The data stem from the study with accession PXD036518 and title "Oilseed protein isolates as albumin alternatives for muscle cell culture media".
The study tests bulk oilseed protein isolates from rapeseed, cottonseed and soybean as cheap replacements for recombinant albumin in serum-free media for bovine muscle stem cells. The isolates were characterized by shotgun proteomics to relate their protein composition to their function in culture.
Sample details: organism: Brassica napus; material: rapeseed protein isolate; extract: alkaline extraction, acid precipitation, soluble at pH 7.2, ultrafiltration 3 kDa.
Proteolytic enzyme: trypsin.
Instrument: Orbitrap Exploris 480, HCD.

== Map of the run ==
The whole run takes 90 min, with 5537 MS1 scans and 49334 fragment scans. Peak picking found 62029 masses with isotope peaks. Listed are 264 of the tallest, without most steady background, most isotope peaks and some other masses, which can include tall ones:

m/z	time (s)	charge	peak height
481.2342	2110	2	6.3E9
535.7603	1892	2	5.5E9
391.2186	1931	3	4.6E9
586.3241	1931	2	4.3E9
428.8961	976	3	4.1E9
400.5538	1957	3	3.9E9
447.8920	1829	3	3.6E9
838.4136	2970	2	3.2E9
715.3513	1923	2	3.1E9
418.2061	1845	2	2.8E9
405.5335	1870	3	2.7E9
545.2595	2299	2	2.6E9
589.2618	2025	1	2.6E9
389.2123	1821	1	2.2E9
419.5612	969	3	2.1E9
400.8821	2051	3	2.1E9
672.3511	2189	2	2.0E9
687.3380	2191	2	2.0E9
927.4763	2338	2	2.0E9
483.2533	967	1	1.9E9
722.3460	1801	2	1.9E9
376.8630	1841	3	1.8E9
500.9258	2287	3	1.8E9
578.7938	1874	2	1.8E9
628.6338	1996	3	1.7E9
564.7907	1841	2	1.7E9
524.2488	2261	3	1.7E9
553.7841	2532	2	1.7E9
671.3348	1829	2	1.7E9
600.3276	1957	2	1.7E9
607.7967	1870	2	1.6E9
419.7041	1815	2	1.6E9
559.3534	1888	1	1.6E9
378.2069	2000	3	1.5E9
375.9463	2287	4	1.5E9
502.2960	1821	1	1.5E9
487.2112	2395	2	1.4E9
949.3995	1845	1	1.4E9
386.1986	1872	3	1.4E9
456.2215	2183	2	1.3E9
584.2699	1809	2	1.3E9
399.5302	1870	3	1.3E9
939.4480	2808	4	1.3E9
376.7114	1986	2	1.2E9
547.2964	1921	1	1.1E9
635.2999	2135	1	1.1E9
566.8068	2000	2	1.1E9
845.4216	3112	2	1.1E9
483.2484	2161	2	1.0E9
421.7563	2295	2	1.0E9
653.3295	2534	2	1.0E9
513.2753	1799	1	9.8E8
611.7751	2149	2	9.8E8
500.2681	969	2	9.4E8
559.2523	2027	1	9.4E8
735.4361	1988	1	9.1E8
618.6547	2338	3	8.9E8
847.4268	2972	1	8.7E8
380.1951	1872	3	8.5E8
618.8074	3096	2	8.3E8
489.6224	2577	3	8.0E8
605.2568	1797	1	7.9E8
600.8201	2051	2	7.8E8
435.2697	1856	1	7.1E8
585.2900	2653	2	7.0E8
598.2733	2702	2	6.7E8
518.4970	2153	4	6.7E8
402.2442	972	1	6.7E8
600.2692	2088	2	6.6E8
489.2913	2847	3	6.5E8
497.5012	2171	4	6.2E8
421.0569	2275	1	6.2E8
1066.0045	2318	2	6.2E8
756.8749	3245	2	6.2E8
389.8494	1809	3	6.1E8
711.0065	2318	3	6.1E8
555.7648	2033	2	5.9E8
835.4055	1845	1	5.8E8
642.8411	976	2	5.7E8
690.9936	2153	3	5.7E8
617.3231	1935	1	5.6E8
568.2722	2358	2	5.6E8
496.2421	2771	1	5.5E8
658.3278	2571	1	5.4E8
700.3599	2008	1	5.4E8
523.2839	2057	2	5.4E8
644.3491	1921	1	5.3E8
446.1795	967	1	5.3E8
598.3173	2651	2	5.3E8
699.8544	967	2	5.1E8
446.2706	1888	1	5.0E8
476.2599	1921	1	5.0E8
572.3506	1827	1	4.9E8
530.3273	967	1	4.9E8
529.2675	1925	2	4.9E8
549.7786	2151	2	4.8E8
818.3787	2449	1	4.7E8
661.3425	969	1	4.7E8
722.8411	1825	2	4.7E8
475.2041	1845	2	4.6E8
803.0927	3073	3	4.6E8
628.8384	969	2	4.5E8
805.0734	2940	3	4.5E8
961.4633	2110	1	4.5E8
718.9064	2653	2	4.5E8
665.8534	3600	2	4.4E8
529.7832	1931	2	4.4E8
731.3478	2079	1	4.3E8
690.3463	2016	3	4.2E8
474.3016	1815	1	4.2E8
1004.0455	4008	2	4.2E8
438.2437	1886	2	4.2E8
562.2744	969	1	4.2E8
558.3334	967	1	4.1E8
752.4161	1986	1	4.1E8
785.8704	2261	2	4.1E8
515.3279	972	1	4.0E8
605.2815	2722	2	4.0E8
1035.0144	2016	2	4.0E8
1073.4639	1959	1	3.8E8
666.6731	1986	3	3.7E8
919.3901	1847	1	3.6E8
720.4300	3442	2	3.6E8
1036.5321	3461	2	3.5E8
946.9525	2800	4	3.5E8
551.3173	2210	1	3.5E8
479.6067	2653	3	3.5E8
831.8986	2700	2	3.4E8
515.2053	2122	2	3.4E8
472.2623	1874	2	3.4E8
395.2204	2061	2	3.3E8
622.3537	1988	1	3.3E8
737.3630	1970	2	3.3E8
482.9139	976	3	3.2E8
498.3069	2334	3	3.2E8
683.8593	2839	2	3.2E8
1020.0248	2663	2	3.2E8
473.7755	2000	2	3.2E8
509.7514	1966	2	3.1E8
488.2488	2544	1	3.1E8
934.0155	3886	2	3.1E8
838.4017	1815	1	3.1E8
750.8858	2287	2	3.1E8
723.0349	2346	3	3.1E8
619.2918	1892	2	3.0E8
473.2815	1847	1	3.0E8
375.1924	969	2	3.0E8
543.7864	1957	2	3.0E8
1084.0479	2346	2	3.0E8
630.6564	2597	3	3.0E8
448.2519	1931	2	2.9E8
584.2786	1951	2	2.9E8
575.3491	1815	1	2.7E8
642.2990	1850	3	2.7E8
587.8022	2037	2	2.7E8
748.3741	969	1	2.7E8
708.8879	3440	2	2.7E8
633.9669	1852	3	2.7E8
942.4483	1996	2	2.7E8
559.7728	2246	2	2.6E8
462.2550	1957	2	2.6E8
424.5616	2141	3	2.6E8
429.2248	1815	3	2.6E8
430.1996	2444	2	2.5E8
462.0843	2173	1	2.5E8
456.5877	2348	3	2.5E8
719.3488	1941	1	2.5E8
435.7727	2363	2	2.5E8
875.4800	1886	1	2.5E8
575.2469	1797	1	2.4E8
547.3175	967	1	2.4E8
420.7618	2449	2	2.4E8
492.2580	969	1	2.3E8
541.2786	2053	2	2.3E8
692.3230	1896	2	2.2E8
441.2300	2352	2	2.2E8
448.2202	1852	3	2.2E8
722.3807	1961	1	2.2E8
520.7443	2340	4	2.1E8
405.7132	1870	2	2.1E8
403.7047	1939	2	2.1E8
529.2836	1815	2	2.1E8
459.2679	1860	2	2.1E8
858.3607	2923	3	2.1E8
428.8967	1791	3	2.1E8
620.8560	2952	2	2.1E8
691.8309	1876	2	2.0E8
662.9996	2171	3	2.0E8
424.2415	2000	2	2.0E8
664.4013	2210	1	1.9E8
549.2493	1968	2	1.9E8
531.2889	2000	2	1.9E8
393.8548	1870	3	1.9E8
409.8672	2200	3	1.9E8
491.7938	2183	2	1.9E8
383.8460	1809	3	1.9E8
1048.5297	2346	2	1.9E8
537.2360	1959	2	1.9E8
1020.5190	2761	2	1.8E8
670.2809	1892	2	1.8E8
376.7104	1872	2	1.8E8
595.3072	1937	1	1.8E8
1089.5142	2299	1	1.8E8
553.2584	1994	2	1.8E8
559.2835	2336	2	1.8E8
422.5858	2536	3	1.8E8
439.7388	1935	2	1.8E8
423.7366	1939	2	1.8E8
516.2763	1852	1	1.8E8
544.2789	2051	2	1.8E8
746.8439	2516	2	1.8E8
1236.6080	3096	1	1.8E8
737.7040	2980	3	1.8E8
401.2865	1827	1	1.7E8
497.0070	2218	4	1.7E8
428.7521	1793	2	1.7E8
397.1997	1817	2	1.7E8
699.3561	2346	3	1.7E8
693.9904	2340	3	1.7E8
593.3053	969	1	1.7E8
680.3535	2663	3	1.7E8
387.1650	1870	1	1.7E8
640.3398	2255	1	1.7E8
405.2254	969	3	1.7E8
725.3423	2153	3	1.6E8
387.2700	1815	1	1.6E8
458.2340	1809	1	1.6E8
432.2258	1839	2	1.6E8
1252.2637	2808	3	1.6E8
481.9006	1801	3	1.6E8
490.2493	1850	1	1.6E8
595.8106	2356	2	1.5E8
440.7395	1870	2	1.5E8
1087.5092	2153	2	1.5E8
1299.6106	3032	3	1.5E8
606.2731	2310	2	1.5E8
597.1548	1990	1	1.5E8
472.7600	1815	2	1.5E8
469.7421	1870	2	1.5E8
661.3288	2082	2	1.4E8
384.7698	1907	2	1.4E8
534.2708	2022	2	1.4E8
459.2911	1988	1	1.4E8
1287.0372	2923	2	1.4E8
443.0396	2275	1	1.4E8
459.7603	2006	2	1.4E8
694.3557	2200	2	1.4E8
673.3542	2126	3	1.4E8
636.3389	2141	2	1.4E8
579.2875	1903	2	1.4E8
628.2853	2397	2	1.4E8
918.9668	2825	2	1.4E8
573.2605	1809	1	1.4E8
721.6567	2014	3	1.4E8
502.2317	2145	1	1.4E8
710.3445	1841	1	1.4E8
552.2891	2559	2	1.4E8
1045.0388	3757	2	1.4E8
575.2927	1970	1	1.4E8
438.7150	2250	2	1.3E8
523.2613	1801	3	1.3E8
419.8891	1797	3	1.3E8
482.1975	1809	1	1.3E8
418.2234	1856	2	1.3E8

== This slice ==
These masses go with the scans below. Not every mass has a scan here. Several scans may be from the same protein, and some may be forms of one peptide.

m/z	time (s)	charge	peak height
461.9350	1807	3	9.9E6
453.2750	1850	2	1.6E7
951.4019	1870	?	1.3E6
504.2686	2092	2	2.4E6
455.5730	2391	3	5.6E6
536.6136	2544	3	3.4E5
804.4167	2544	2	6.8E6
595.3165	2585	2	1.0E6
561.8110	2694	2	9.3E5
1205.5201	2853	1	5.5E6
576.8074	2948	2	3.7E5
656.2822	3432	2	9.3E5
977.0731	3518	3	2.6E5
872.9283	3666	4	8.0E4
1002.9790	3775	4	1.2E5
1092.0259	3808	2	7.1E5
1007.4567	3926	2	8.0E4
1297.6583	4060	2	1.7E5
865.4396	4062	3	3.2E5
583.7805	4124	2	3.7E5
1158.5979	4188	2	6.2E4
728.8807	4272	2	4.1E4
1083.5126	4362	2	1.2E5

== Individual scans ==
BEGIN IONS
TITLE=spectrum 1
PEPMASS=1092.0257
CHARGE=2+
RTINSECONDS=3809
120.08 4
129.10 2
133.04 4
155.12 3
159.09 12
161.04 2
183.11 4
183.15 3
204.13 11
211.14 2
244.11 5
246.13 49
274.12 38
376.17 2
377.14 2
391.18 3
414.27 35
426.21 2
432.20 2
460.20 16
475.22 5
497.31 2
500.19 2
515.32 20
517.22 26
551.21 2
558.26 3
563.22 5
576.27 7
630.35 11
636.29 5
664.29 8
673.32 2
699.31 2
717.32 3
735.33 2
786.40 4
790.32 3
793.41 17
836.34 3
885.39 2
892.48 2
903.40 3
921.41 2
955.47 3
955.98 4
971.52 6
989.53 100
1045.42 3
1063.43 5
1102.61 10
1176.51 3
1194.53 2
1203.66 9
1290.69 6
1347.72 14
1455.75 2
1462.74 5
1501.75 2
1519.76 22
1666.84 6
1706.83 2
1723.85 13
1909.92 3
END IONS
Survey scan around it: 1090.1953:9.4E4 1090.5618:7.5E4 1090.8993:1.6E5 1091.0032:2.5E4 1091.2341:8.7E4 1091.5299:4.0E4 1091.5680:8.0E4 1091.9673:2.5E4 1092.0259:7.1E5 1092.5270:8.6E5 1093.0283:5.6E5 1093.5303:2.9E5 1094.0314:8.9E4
Call: C[+57.0215]IWGFGDGSTIPVYDTPIGK
Posterior probability: 70%
Could also be: C[+57.0215]IWGFGDGSTIPVYDTPLGK, probability 30%
Ion assignments (top candidate): 204.13 y2 +GK; 414.27 y4 +PI; 515.32 y5 +T; 630.35 y6 +D; 793.41 y7 +Y; 892.48 y8 +V; 989.53 y9 +P; 1102.61 y10 +I; 1203.66 y11 +T; 1290.69 y12 +S; 1347.72 y13 +G; 1462.74 y14 +D; 1519.76 y15 +G; 1666.84 y16 +F; 1723.85 y17 +G; 1909.92 y18 +W; 955.47 y18^2; 274.12 b2 +C[+57.0215]I; 460.20 b3 +W; 517.22 b4 +G; 664.29 b5 +F; 836.34 b7 +GD; 1194.53 b11; 129.10 y1-H2O; 497.31 y5-H2O; 971.52 y9-H2O; 1501.75 y15-H2O; 1706.83 y17-NH3; 1063.43 b10-H2O; 1176.51 b11-H2O; 133.04 a1; 246.13 a2; 432.20 a3; 636.29 a5; 183.15 internal IP-CO; 211.14 internal IP; 244.11 internal WG; 377.14 internal GFGD; 391.18 internal WGF; 475.22 internal PVYD; 576.27 internal PVYDT; 673.32 internal PVYDTP; 120.08 imm. F; 159.09 imm. W; 955.98 y18^2 iso1

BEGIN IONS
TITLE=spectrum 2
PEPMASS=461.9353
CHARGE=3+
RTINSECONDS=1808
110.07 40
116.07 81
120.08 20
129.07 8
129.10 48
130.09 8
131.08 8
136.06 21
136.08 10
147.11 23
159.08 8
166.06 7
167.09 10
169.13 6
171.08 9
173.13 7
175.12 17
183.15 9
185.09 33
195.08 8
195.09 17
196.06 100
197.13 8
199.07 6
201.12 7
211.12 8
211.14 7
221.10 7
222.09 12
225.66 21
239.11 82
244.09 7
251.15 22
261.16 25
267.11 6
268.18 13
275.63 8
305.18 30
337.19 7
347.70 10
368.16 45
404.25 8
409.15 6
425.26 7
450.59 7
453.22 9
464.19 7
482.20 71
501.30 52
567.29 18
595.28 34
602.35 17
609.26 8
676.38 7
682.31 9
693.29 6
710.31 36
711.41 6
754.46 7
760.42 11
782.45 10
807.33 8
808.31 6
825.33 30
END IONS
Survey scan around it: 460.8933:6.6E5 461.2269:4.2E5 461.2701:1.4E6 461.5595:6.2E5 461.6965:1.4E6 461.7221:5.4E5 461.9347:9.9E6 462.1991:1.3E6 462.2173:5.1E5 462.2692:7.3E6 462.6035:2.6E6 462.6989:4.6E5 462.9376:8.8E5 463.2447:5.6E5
Call: KRPIESATPVSAK
Posterior probability: 99%
Could also be: none
Ion assignments: 147.11 y1 +K; 305.18 y3 +SA; 404.25 y4 +V; 501.30 y5 +P; 251.15 y5^2; 602.35 y6 +T; 760.42 y8 +SA; 711.41 b6; 782.45 b7 +A; 129.10 y1-H2O; 130.09 y1-NH3; 201.12 y2-NH3; 268.18 b2-NH3; 347.70 b6-NH3^2; 754.46 a7

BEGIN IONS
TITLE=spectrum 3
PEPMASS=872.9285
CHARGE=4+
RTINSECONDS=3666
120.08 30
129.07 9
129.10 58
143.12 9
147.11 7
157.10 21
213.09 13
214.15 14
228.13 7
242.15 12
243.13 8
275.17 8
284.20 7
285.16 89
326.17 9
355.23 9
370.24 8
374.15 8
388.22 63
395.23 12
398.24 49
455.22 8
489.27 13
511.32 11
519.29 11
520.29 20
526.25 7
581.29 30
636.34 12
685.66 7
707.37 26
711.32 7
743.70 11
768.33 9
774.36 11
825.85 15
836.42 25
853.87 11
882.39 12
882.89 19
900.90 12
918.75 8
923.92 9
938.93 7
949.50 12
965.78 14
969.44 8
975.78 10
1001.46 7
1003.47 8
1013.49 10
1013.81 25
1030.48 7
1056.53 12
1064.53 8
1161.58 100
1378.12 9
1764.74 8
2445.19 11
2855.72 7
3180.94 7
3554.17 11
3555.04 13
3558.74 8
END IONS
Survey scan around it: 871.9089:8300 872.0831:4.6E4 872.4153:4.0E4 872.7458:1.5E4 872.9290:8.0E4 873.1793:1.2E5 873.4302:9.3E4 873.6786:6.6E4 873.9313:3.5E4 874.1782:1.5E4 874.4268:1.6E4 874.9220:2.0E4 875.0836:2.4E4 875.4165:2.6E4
Call: unidentified

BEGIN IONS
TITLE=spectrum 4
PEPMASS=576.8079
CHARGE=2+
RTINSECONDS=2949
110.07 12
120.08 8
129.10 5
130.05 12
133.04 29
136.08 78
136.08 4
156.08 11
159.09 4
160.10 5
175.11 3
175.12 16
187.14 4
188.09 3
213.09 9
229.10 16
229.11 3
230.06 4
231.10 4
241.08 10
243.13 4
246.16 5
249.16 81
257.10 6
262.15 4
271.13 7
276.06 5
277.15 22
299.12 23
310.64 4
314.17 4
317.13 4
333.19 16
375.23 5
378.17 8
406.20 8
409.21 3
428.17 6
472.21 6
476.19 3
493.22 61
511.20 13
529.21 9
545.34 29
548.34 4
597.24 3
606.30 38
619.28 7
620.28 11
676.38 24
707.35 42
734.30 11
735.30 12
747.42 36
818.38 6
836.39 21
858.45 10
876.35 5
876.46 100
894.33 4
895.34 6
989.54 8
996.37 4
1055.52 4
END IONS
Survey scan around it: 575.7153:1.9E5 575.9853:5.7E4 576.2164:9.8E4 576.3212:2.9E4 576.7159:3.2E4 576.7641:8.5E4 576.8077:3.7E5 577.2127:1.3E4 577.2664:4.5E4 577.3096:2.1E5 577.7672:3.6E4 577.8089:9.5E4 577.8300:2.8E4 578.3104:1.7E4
Call: YIEAMGIISR
Posterior probability: 99%
Could also be: none
Ion assignments: 175.12 y1 +R; 262.15 y2 +S; 375.23 y3 +I; 545.34 y5 +GI; 676.38 y6 +M; 747.42 y7 +A; 876.46 y8 +E; 989.54 y9 +I; 277.15 b2 +YI; 406.20 b3 +E; 858.45 y8-H2O; 249.16 a2; 243.13 internal IE; 314.17 internal IEA; 136.08 imm. Y

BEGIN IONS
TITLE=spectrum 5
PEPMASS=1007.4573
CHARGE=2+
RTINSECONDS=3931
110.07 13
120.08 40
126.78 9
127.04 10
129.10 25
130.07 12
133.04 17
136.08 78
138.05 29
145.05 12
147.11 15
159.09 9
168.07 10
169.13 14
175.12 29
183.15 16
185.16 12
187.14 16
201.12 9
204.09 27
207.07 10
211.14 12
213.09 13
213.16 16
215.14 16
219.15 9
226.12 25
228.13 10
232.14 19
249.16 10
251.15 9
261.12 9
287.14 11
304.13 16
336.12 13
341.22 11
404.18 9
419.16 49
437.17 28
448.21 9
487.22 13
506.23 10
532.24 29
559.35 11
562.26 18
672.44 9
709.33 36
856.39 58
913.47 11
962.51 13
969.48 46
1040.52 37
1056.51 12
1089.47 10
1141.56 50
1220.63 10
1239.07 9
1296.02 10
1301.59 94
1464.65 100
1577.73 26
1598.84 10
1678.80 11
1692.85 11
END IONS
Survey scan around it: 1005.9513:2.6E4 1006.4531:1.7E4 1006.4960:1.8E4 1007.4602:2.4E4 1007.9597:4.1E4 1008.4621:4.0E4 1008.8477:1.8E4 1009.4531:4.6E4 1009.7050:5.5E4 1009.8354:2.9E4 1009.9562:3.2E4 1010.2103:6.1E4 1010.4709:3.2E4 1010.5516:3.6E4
Call: DGYTLYC[+57.0215]TALFFNSEGR
Posterior probability: 99%
Could also be: none
Ion assignments: 175.12 y1 +R; 232.14 y2 +G; 448.21 y4 +SE; 562.26 y5 +N; 709.33 y6 +F; 856.39 y7 +F; 969.48 y8 +L; 1040.52 y9 +A; 1141.56 y10 +T; 1301.59 y11 +C[+57.0215]; 1464.65 y12 +Y; 1577.73 y13 +L; 1678.80 y14 +T; 336.12 b3 +DGY; 437.17 b4 +T; 419.16 b4-H2O; 532.24 b5-H2O; 187.14 internal TL-CO; 215.14 internal TL; 120.08 imm. F; 133.04 imm. C(cam); 136.08 imm. Y

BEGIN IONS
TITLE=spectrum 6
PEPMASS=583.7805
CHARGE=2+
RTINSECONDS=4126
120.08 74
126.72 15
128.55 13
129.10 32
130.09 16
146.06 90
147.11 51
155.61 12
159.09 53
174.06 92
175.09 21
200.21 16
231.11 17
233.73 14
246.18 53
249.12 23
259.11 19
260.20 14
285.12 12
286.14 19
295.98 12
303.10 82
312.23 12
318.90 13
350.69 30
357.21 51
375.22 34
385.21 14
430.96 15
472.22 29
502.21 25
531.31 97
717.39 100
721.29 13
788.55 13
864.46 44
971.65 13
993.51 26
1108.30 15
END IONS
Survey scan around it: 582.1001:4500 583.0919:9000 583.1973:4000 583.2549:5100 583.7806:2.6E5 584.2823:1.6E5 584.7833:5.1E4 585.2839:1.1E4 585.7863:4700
Call: [+42.0106]-MEFWGVEVK
Posterior probability: 99%
Could also be: none
Ion assignments: 147.11 y1 +K; 246.18 y2 +V; 375.22 y3 +E; 531.31 y5 +GV; 717.39 y6 +W; 864.46 y7 +F; 993.51 y8 +E; 174.06 b1 +[+42.0106]-M; 303.10 b2 +E; 129.10 y1-H2O; 130.09 y1-NH3; 357.21 y3-H2O; 350.69 y6-NH3^2; 146.06 a1; 286.14 internal GVE; 385.21 internal GVEV; 472.22 internal WGVE; 120.08 imm. F; 159.09 imm. W

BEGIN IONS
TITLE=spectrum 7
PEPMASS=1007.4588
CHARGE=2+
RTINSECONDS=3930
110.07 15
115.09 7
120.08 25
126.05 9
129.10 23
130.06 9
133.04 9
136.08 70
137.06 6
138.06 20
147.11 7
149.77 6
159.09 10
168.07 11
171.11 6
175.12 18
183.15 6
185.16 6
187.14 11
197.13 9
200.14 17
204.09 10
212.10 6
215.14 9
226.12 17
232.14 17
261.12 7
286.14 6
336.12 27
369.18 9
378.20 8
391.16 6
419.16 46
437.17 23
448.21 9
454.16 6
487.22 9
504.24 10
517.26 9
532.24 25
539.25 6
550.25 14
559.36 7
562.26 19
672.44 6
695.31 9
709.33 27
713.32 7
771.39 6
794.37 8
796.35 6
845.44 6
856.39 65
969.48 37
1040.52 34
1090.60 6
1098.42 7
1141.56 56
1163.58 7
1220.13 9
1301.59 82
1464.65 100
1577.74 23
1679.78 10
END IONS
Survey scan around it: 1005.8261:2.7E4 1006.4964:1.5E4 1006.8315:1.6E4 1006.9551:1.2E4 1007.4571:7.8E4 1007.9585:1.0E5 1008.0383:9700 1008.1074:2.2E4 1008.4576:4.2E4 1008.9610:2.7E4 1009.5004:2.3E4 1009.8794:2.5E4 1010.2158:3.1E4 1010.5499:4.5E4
The same precursor as scan 5 and at about the same time. The peaks in common include that scan's y6, y7, y8, y9, y10, y11, y12 and y13.
Call: DGYTLYC[+57.0215]TALFFNSEGR
Posterior probability: 90%
Could also be: none
Ion assignments: 175.12 y1 +R; 232.14 y2 +G; 448.21 y4 +SE; 562.26 y5 +N; 709.33 y6 +F; 856.39 y7 +F; 969.48 y8 +L; 1040.52 y9 +A; 1141.56 y10 +T; 1301.59 y11 +C[+57.0215]; 1464.65 y12 +Y; 1577.74 y13 +L; 336.12 b3 +DGY; 437.17 b4 +T; 550.25 b5 +L; 713.32 b6 +Y; 419.16 b4-H2O; 532.24 b5-H2O; 695.31 b6-H2O; 187.14 internal TL-CO; 197.13 internal TL-H2O; 215.14 internal TL; 378.20 internal YTL; 120.08 imm. F; 133.04 imm. C(cam); 136.08 imm. Y

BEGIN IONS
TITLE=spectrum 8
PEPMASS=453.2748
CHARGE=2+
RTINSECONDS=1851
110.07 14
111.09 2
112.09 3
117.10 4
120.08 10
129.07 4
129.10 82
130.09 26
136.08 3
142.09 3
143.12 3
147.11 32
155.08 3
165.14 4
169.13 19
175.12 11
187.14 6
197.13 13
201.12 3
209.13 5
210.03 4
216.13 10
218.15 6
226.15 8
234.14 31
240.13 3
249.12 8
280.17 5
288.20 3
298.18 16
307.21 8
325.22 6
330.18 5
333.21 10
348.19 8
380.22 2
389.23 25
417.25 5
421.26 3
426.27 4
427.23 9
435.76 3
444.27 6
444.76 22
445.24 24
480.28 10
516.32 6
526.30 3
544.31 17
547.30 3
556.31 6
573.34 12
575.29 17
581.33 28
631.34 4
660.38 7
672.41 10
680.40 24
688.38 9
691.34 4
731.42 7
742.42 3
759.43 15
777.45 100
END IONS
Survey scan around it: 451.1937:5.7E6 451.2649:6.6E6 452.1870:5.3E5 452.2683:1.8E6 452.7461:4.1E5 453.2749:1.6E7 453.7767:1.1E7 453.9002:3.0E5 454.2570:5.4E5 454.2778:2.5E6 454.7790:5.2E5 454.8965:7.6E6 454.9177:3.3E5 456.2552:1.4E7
Call: KPVTFVSK
Posterior probability: 99%
Could also be: none
Ion assignments: 147.11 y1 +K; 234.14 y2 +S; 333.21 y3 +V; 480.28 y4 +F; 581.33 y5 +T; 680.40 y6 +V; 777.45 y7 +P; 389.23 y7^2; 226.15 b2 +KP; 325.22 b3 +V; 426.27 b4 +T; 573.34 b5 +F; 672.41 b6 +V; 759.43 b7 +S; 380.22 b7^2; 129.10 y1-H2O; 130.09 y1-NH3; 216.13 y2-H2O; 209.13 b2-NH3; 307.21 b3-H2O; 556.31 b5-NH3; 742.42 b7-NH3; 444.27 p-H2O^2; 444.76 p-NH3^2; 169.13 internal PV-CO; 197.13 internal PV; 201.12 internal VT; 249.12 internal TF; 280.17 internal PVT-H2O; 298.18 internal PVT; 330.18 internal VTF-H2O; 348.19 internal VTF; 445.24 internal PVTF; 544.31 internal PVTFV; 631.34 internal PVTFVS; 120.08 imm. F

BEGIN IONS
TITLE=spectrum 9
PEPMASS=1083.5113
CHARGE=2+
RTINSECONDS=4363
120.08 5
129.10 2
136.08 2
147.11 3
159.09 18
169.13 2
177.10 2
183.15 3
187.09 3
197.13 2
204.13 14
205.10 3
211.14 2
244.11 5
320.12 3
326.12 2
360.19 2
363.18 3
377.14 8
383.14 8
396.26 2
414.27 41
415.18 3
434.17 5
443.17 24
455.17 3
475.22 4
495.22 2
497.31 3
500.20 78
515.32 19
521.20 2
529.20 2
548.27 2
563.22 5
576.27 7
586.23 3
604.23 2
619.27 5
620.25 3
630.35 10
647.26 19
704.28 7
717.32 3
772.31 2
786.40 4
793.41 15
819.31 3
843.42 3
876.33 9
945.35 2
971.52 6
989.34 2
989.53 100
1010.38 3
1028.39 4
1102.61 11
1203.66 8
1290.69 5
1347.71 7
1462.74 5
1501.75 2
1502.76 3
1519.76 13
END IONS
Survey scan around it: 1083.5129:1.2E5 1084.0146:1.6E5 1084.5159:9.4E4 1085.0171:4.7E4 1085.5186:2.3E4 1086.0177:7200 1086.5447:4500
Call: C[+39.9949]IWGFGDGSTIPVYDTPIGK
Posterior probability: 75%
Could also be: none of these, probability 25%
Ion assignments: 147.11 y1 +K; 204.13 y2 +G; 414.27 y4 +PI; 515.32 y5 +T; 630.35 y6 +D; 793.41 y7 +Y; 989.53 y9 +PV; 1102.61 y10 +I; 1203.66 y11 +T; 1290.69 y12 +S; 1347.71 y13 +G; 1462.74 y14 +D; 1519.76 y15 +G; 443.17 b3 +C[+39.9949]IW; 500.20 b4 +G; 647.26 b5 +F; 704.28 b6 +G; 819.31 b7 +D; 876.33 b8 +G; 129.10 y1-H2O; 396.26 y4-H2O; 497.31 y5-H2O; 971.52 y9-H2O; 1501.75 y15-H2O; 945.35 b9-H2O; 415.18 a3; 619.27 a5; 169.13 internal PV-CO; 177.10 internal GF-CO; 183.15 internal IP-CO; 197.13 internal PV; 205.10 internal GF; 211.14 internal IP; 244.11 internal WG; 320.12 internal FGD; 360.19 internal PVY; 377.14 internal GFGD; 475.22 internal PVYD; 576.27 internal PVYDT; 120.08 imm. F; 136.08 imm. Y; 159.09 imm. W; 1502.76 y15-H2O iso1

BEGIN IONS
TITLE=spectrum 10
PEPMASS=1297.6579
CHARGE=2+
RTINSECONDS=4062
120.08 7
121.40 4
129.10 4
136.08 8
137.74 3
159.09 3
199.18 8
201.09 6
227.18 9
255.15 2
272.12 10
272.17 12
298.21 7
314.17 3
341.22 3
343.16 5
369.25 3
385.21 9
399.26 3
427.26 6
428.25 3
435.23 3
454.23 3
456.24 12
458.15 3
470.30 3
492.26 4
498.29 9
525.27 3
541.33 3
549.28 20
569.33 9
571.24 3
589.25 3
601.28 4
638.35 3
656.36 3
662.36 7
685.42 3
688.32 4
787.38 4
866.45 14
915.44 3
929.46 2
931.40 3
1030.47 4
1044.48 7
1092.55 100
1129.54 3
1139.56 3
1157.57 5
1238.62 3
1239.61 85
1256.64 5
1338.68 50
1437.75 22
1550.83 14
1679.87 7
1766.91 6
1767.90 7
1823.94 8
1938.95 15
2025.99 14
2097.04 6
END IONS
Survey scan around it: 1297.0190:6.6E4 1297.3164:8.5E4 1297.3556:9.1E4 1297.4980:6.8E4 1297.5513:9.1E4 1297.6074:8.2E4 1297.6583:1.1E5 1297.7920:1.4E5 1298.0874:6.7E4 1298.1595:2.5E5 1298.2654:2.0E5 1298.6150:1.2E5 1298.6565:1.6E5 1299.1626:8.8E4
Call: LIAEAASN[+0.9840]GSELVVFPEGFIGGYPR
Posterior probability: 99%
Could also be: none
Ion assignments: 272.17 y2 +PR; 435.23 y3 +Y; 492.26 y4 +G; 549.28 y5 +G; 662.36 y6 +I; 866.45 y8 +GF; 1092.55 y10 +PE; 1239.61 y11 +F; 1338.68 y12 +V; 1437.75 y13 +V; 1550.83 y14 +L; 1679.87 y15 +E; 1766.91 y16 +S; 1823.94 y17 +G; 1938.95 y18 +N[+0.9840]; 2025.99 y19 +S; 2097.04 y20 +A; 227.18 b2 +LI; 298.21 b3 +A; 427.26 b4 +E; 498.29 b5 +A; 569.33 b6 +A; 656.36 b7 +S; 915.44 b10 +N[+0.9840]GS; 1044.48 b11 +E; 1157.57 b12 +L; 1256.64 b13 +V; 255.15 y2-NH3; 638.35 b7-H2O; 1139.56 b12-H2O; 1238.62 b13-H2O; 199.18 a2; 399.26 a4; 470.30 a5; 541.33 a6; 201.09 internal AE; 272.12 internal AEA; 314.17 internal IAE; 343.16 internal AEAA; 385.21 internal IAEA; 120.08 imm. F; 136.08 imm. Y; 1767.90 y16 iso1

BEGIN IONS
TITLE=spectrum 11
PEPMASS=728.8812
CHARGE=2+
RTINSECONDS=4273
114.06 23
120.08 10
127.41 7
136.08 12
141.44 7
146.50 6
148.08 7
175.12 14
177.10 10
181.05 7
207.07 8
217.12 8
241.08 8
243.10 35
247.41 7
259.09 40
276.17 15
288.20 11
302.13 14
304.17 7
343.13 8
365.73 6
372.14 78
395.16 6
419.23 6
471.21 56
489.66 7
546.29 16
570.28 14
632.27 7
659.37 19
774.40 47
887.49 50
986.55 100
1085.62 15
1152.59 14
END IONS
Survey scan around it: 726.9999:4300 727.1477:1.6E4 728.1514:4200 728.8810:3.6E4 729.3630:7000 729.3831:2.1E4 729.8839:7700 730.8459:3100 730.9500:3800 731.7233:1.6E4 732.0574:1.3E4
Call: [+42.0106]-AEEVVLDLEELR
Posterior probability: 99%
Could also be: none
Ion assignments: 175.12 y1 +R; 288.20 y2 +L; 546.29 y4 +EE; 659.37 y5 +L; 774.40 y6 +D; 887.49 y7 +L; 986.55 y8 +V; 1085.62 y9 +V; 114.06 b1 +[+42.0106]-A; 243.10 b2 +E; 372.14 b3 +E; 471.21 b4 +V; 570.28 b5 +V; 241.08 internal EE-H2O; 259.09 internal EE

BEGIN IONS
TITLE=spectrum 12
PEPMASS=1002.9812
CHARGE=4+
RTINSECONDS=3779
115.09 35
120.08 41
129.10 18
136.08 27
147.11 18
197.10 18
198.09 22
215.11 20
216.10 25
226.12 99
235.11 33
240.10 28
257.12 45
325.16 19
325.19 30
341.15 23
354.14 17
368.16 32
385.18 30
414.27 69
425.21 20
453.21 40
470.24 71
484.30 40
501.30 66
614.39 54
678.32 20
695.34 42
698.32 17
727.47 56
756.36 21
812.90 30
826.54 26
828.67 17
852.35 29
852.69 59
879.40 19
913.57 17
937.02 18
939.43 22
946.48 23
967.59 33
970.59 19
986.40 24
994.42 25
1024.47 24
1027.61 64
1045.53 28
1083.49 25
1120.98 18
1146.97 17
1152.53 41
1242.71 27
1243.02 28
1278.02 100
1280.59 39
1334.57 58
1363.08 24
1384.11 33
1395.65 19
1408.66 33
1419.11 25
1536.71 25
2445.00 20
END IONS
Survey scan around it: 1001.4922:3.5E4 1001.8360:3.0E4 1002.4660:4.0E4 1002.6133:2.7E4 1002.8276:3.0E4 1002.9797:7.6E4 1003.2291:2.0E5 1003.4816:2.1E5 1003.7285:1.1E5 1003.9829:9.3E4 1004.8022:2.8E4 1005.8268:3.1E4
Call: DFPAHVDHLFTDWYDDQHDEAIVSQGGSVIISPLGK
Posterior probability: 90%
Could also be: none
Ion assignments: 147.11 y1 +K; 414.27 y4 +PLG; 501.30 y5 +S; 614.39 y6 +I; 727.47 y7 +I; 826.54 y8 +V; 913.57 y9 +S; 970.59 y10 +G; 1027.61 y11 +G; 1242.71 y13 +SQ; 1280.59 b11; 1395.65 b12 +D; 698.32 b12^2; 828.67 b20^3; 1278.02 b21^2 +A; 852.35 b21^3; 1334.57 b22^2 +I; 1384.11 b23^2 +V; 129.10 y1-H2O; 325.16 b6-H2O^2; 1419.11 b24-NH3^2; 235.11 a2; 198.09 internal SQ-H2O; 216.10 internal SQ; 120.08 imm. F; 136.08 imm. Y; 852.69 b21^3 iso1

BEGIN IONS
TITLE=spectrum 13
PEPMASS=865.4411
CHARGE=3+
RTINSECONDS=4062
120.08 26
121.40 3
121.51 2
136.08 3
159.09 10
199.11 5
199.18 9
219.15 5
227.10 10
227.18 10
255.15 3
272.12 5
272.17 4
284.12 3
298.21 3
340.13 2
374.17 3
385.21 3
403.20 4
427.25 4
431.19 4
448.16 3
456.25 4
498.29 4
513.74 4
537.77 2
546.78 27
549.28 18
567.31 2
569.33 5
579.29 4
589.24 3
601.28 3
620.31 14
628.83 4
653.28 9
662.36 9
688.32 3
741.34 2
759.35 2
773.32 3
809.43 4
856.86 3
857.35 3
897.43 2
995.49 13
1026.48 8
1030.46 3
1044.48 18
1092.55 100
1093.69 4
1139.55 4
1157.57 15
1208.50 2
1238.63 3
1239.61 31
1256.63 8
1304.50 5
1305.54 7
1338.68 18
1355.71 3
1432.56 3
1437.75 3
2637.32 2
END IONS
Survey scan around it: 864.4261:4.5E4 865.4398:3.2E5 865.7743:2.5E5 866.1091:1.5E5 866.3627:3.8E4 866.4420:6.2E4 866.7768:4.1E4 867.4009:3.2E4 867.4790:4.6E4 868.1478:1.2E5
The same neutral mass as scan 10, in a different charge state and at about the same time. The peaks in common include scan 10's b13, y2, y5, y6, y10, y11, y12 and y13.
Call: LIAEAASN[+0.9840]GSELVVFPEGFIGGYPR
Posterior probability: 95%
Could also be: none
Ion assignments: 272.17 y2 +PR; 549.28 y5 +GGY; 662.36 y6 +I; 809.43 y7 +F; 995.49 y9 +EG; 1092.55 y10 +P; 546.78 y10^2; 1239.61 y11 +F; 620.31 y11^2; 1338.68 y12 +V; 1437.75 y13 +V; 227.18 b2 +LI; 298.21 b3 +A; 427.25 b4 +E; 498.29 b5 +A; 569.33 b6 +A; 1044.48 b11; 1157.57 b12 +L; 1256.63 b13 +V; 1355.71 b14 +V; 255.15 y2-NH3; 537.77 y10-H2O^2; 897.43 b10-H2O; 1026.48 b11-H2O; 1139.55 b12-H2O; 1238.63 b13-H2O; 199.18 a2; 199.11 internal PE-CO; 227.10 internal PE; 272.12 internal AEA; 284.12 internal PEG; 374.17 internal FPE; 385.21 internal IAEA; 431.19 internal FPEG; 120.08 imm. F; 136.08 imm. Y

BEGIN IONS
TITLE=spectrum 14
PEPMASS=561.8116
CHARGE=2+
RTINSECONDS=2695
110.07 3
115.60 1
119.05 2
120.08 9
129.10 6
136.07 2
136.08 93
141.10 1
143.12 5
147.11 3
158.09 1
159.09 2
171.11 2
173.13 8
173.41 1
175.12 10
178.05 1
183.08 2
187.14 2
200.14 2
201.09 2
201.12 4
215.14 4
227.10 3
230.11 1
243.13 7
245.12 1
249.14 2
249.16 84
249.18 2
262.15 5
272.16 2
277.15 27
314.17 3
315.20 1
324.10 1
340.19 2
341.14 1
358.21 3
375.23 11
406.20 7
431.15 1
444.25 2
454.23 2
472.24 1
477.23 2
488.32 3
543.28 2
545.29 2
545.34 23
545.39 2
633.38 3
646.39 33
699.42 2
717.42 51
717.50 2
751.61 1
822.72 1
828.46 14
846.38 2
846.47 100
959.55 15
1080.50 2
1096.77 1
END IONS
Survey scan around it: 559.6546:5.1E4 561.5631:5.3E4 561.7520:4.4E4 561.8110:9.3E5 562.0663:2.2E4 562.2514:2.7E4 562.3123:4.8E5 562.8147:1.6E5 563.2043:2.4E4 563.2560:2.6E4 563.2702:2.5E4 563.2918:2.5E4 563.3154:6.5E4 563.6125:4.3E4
Call: YLEATGIISR
Posterior probability: 99%
Could also be: none
Ion assignments: 175.12 y1 +R; 262.15 y2 +S; 375.23 y3 +I; 488.32 y4 +I; 545.34 y5 +G; 646.39 y6 +T; 717.42 y7 +A; 846.47 y8 +E; 959.55 y9 +L; 277.15 b2 +YL; 406.20 b3 +E; 477.23 b4 +A; 158.09 y1-NH3; 245.12 y2-NH3; 358.21 y3-NH3; 699.42 y7-H2O; 828.46 y8-H2O; 249.16 a2; 143.12 internal GI-CO; 171.11 internal GI; 173.13 internal IS-CO; 183.08 internal EA-H2O; 201.09 internal EA; 201.12 internal IS; 215.14 internal LE-CO; 230.11 internal ATG; 243.13 internal LE; 272.16 internal TGI; 314.17 internal LEA; 136.08 imm. Y

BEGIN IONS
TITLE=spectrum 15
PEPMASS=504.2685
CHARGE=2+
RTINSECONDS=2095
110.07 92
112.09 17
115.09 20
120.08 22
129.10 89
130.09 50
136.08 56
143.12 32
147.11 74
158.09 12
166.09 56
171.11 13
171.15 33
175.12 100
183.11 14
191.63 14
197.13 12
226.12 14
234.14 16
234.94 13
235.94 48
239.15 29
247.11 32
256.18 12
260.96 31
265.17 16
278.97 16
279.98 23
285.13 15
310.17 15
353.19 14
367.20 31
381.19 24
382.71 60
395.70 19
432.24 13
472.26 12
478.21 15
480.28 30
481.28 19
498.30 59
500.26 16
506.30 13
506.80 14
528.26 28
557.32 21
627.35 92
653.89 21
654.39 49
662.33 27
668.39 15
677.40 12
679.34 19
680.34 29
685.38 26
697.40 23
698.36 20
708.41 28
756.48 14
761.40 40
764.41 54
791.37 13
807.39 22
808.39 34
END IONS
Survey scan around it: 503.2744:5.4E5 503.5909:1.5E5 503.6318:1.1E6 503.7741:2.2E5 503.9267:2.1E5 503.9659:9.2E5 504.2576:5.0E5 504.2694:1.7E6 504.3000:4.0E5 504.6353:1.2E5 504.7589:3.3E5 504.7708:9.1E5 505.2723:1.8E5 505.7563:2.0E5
Call: GSVHFIGYK
Posterior probability: 99%
Could also be: none
Ion assignments: 147.11 y1 +K; 310.17 y2 +Y; 367.20 y3 +G; 480.28 y4 +I; 627.35 y5 +F; 764.41 y6 +H; 382.71 y6^2; 432.24 y7^2 +V; 381.19 b4; 528.26 b5 +F; 698.36 b7 +IG; 129.10 y1-H2O; 130.09 y1-NH3; 226.12 b3-H2O; 353.19 a4; 500.26 a5; 110.07 imm. H; 120.08 imm. F; 136.08 imm. Y

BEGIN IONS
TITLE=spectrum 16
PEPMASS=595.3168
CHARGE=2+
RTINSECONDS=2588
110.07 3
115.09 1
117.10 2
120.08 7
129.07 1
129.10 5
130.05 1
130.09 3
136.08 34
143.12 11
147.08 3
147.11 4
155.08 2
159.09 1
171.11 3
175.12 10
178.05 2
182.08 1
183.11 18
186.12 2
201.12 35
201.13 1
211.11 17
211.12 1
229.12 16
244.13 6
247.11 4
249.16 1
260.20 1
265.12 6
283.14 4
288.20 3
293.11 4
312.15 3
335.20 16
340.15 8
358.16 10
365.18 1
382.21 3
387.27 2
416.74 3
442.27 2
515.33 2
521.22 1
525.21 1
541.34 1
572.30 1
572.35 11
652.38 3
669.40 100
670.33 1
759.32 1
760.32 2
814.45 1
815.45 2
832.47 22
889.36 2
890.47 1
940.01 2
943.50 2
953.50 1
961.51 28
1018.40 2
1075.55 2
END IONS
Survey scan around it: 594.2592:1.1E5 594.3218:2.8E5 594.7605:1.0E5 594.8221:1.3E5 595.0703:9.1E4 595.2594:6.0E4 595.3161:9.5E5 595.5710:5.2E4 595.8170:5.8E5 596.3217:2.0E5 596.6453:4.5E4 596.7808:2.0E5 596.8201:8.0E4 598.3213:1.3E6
Call: EVEYPGQVLR
Posterior probability: 99%
Could also be: none
Ion assignments: 175.12 y1 +R; 288.20 y2 +L; 387.27 y3 +V; 515.33 y4 +Q; 572.35 y5 +G; 669.40 y6 +P; 335.20 y6^2; 832.47 y7 +Y; 416.74 y7^2; 961.51 y8 +E; 229.12 b2 +EV; 358.16 b3 +E; 521.22 b4 +Y; 652.38 y6-NH3; 943.50 y8-H2O; 211.11 b2-H2O; 340.15 b3-H2O; 201.12 a2; 155.08 internal PG; 265.12 internal EY-CO; 283.14 internal PGQ; 293.11 internal EY; 382.21 internal PGQV; 136.08 imm. Y

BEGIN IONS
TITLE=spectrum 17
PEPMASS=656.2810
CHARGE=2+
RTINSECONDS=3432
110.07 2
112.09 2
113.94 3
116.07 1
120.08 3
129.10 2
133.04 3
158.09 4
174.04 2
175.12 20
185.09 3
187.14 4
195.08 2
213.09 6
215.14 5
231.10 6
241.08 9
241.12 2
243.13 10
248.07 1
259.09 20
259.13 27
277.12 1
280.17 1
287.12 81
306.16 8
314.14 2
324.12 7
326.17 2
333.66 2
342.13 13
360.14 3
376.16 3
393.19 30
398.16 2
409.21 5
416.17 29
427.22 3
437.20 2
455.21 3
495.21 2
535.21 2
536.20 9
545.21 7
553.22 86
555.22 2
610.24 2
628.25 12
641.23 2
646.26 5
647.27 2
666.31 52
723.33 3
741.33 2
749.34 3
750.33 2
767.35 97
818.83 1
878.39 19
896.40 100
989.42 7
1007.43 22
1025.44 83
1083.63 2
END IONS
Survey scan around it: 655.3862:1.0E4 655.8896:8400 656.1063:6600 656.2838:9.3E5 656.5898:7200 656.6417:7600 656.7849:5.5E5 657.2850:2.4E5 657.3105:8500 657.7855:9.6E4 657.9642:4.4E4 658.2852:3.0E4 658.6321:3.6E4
Call: no confident match

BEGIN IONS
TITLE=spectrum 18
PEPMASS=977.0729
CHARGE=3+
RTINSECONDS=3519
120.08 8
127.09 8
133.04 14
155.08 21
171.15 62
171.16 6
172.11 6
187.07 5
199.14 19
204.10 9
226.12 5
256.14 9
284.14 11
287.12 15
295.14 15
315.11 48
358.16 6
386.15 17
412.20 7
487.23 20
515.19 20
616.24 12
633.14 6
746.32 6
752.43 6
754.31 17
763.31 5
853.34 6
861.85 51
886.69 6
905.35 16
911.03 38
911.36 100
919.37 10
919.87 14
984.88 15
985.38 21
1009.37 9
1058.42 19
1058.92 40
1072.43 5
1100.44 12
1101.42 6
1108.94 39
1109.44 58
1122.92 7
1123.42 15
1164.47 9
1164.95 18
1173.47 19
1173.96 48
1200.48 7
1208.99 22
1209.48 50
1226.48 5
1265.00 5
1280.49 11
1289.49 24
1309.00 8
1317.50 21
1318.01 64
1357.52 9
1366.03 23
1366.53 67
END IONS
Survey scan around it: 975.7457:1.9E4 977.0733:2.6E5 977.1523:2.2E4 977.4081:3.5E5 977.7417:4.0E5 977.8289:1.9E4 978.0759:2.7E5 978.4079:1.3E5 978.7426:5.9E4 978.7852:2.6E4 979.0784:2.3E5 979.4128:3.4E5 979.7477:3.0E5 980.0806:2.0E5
Call: not identified

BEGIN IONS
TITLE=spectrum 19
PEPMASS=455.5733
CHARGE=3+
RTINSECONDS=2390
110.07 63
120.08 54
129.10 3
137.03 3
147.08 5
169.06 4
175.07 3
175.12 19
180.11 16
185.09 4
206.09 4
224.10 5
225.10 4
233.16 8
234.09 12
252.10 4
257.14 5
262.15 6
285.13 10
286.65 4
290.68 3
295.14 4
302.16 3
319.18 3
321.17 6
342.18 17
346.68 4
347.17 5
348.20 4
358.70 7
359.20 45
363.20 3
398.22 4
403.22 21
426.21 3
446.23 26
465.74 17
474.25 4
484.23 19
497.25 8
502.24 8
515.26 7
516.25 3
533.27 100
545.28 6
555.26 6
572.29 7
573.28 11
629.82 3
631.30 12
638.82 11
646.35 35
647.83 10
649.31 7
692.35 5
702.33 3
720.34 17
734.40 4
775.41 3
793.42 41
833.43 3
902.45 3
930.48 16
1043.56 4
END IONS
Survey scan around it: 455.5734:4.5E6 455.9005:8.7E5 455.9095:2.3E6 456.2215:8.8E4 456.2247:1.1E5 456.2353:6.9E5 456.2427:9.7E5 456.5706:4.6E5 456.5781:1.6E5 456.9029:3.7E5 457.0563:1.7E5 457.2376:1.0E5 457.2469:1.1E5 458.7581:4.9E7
Call: FGGALSPSSLSPSR via the M+2 peak
Posterior probability: 75%
Could also be: none of these, probability 25%
Ion assignments: 175.12 y1 +R; 262.15 y2 +S; 359.20 y3 +P; 180.11 y3^2; 646.35 y6 +SLS; 446.23 b5; 533.27 b6 +S; 342.18 y3-NH3; 515.26 b6-H2O; 147.08 internal SS-CO; 175.07 internal SS; 185.09 internal SP; 120.08 imm. F

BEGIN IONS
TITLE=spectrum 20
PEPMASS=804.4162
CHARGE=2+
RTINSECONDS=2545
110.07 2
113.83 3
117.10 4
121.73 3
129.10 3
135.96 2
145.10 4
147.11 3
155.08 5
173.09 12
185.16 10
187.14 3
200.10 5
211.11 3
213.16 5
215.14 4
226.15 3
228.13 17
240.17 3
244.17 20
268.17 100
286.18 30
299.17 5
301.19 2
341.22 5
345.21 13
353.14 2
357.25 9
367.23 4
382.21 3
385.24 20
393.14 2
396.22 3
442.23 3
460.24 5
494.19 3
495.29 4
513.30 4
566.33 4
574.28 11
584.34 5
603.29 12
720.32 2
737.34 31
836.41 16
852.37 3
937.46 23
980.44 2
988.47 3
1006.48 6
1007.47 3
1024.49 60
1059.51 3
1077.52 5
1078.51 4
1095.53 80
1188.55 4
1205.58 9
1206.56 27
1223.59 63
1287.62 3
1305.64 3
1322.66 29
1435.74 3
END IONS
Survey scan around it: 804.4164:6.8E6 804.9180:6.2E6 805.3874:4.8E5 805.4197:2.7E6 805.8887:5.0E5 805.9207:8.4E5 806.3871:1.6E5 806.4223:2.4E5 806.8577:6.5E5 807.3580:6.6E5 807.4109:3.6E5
Call: ATIVQASTVYNDTPK
Posterior probability: 99%
Could also be: none
Ion assignments: 147.11 y1 +K; 244.17 y2 +P; 345.21 y3 +T; 460.24 y4 +D; 574.28 y5 +N; 737.34 y6 +Y; 836.41 y7 +V; 937.46 y8 +T; 1024.49 y9 +S; 1095.53 y10 +A; 1223.59 y11 +Q; 1322.66 y12 +V; 1435.74 y13 +I; 173.09 b2 +AT; 286.18 b3 +I; 385.24 b4 +V; 513.30 b5 +Q; 584.34 b6 +A; 129.10 y1-H2O; 226.15 y2-H2O; 442.23 y4-H2O; 720.32 y6-NH3; 1006.48 y9-H2O; 1007.47 y9-NH3; 1077.52 y10-H2O; 1078.51 y10-NH3; 1205.58 y11-H2O; 1206.56 y11-NH3; 603.29 y11-H2O^2; 1305.64 y12-NH3; 155.08 b2-H2O; 268.17 b3-H2O; 367.23 b4-H2O; 495.29 b5-H2O; 566.33 b6-H2O; 145.10 a2; 357.25 a4; 185.16 internal IV-CO; 187.14 internal TI-CO; 200.10 internal QA; 213.16 internal IV; 215.14 internal TI; 228.13 internal VQ; 299.17 internal VQA; 341.22 internal IVQ; 393.14 internal YND; 494.19 internal YNDT

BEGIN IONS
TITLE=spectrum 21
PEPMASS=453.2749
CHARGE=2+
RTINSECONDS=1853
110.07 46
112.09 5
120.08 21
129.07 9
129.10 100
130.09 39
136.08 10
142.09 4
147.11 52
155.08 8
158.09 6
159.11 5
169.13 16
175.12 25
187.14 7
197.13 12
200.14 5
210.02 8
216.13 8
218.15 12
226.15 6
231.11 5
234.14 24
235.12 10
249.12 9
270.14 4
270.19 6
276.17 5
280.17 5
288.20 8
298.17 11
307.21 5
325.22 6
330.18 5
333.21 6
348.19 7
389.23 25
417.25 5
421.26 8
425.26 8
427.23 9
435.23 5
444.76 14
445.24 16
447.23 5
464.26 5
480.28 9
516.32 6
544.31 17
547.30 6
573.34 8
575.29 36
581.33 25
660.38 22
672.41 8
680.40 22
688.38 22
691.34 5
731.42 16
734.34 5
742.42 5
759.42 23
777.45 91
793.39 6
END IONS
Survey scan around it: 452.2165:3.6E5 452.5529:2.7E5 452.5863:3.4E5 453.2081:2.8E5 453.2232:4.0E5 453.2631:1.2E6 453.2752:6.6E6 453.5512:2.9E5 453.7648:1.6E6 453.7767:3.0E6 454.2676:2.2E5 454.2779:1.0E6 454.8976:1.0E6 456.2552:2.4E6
Same precursor as scan 8 and at about the same time. The peaks in common include scan 8's y1, y2, y3, y4, y5, y6, y7 and y7^2.
Call: KPVTFVSK
Posterior probability: 99%
Could also be: none
Ion assignments: 147.11 y1 +K; 234.14 y2 +S; 333.21 y3 +V; 480.28 y4 +F; 581.33 y5 +T; 680.40 y6 +V; 777.45 y7 +P; 389.23 y7^2; 226.15 b2 +KP; 325.22 b3 +V; 573.34 b5 +TF; 672.41 b6 +V; 129.10 y1-H2O; 130.09 y1-NH3; 216.13 y2-H2O; 307.21 b3-H2O; 742.42 b7-NH3; 444.76 p-NH3^2; 280.17 internal PVT-H2O; 298.17 internal PVT; 330.18 internal VTF-H2O; 348.19 internal VTF; 544.31 internal PVTFV; 120.08 imm. F

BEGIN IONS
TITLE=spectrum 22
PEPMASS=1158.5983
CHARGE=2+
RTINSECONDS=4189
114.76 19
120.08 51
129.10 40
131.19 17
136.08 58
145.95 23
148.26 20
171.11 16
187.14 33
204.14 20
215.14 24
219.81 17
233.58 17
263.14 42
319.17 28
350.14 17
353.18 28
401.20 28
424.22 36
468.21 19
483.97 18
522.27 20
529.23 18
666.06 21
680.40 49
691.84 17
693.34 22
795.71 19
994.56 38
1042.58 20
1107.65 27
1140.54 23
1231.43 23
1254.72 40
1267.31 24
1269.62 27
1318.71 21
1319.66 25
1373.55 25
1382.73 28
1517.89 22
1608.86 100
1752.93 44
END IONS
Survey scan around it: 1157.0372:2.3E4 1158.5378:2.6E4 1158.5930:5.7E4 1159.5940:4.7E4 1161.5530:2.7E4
Call: TIADYGSPEQFLSQVSYLLGK
Posterior probability: 90%
Could also be: none
Ion assignments: 204.14 y2 +GK; 680.40 y6; 994.56 y9 +SQV; 1107.65 y10 +L; 1254.72 y11 +F; 1608.86 y14 +PEQ; 1752.93 y16 +GS; 215.14 b2 +TI; 401.20 b4 +AD; 129.10 y1-H2O; 187.14 a2; 171.11 internal LG; 120.08 imm. F; 136.08 imm. Y

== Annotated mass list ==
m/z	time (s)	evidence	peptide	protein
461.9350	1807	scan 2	KRPIESATPVSAK	RRM domain-containing protein (A0ABQ8E6N9)
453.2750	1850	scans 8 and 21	KPVTFVSK	CN hydrolase domain-containing protein (A0ABQ8DS48)
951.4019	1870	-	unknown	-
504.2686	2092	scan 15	GSVHFIGYK	RRM domain-containing protein (A0ABQ8E6N9)
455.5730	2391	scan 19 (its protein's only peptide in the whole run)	FGGALSPSSLSPSR via the M+2 peak (uncertain)	hypothetical protein (A0A816MYZ8), if the peptide is right (rests on one peptide)
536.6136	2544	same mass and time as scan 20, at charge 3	ATIVQASTVYNDTPK	CN hydrolase domain-containing protein (A0ABQ8DS48)
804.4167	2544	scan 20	ATIVQASTVYNDTPK	CN hydrolase domain-containing protein (A0ABQ8DS48)
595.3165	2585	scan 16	EVEYPGQVLR	RNA helicase (A0ABQ8D8M0)
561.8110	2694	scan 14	YLEATGIISR	Mitochondrial import inner membrane translocase subunit (A0A816Z6W1)
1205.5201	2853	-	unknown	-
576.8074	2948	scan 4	YIEAMGIISR	a variant or close relative of Mitochondrial import inner membrane translocase subunit (A0A816Z6W1)
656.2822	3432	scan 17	unknown	-
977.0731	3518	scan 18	unknown	-
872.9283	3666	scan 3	unknown	-
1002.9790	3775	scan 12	DFPAHVDHLFTDWYDDQHDEAIVSQGGSVIISPLGK	CN hydrolase domain-containing protein (A0ABQ8DS48)
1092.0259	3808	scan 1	C[+57.0215]IWGFGDGSTIPVYDTPIGK (I or L uncertain)	CN hydrolase domain-containing protein (A0ABQ8DS48)
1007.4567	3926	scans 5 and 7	DGYTLYC[+57.0215]TALFFNSEGR	CN hydrolase domain-containing protein (A0ABQ8DS48)
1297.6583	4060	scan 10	LIAEAASN[+0.9840]GSELVVFPEGFIGGYPR	CN hydrolase domain-containing protein (A0ABQ8DS48)
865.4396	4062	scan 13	LIAEAASN[+0.9840]GSELVVFPEGFIGGYPR	CN hydrolase domain-containing protein (A0ABQ8DS48)
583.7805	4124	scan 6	[+42.0106]-MEFWGVEVK	RRM domain-containing protein (A0ABQ8E6N9)
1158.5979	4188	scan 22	TIADYGSPEQFLSQVSYLLGK	RNA helicase (A0ABQ8D8M0)
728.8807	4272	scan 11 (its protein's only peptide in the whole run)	[+42.0106]-AEEVVLDLEELR	Calcyclin-binding protein (A0ABQ7ZFK9) (rests on one peptide)
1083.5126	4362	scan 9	C[+39.9949]IWGFGDGSTIPVYDTPIGK (uncertain)	CN hydrolase domain-containing protein (A0ABQ8DS48), if the peptide is right

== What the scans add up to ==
- Scans 1, 5, 7, 8, 10, 12, 13, 20 and 21: 6 peptides of CN hydrolase domain-containing protein (HID58_009245, A0ABQ8DS48). These scans cover residues 21-35, 43-67, 123-139, 155-174, 237-272 and 323-330 of its 343 residues. Scan 9 may belong here too.
- Scans 2, 6 and 15: 3 peptides of RRM domain-containing protein (HID58_004748, A0ABQ8E6N9). These scans cover residues 723-731, 804-812 and 933-945 of its 1026 residues.
- Scans 4 and 14: 2 peptides of Mitochondrial import inner membrane translocase subunit (DARMORV10_A07P29010.1, A0A816Z6W1) or of its close relatives.
- Scans 16 and 22: 2 peptides of RNA helicase (HID58_017981, A0ABQ8D8M0). These scans cover residues 1353-1362 and 1384-1404 of its 1500 residues.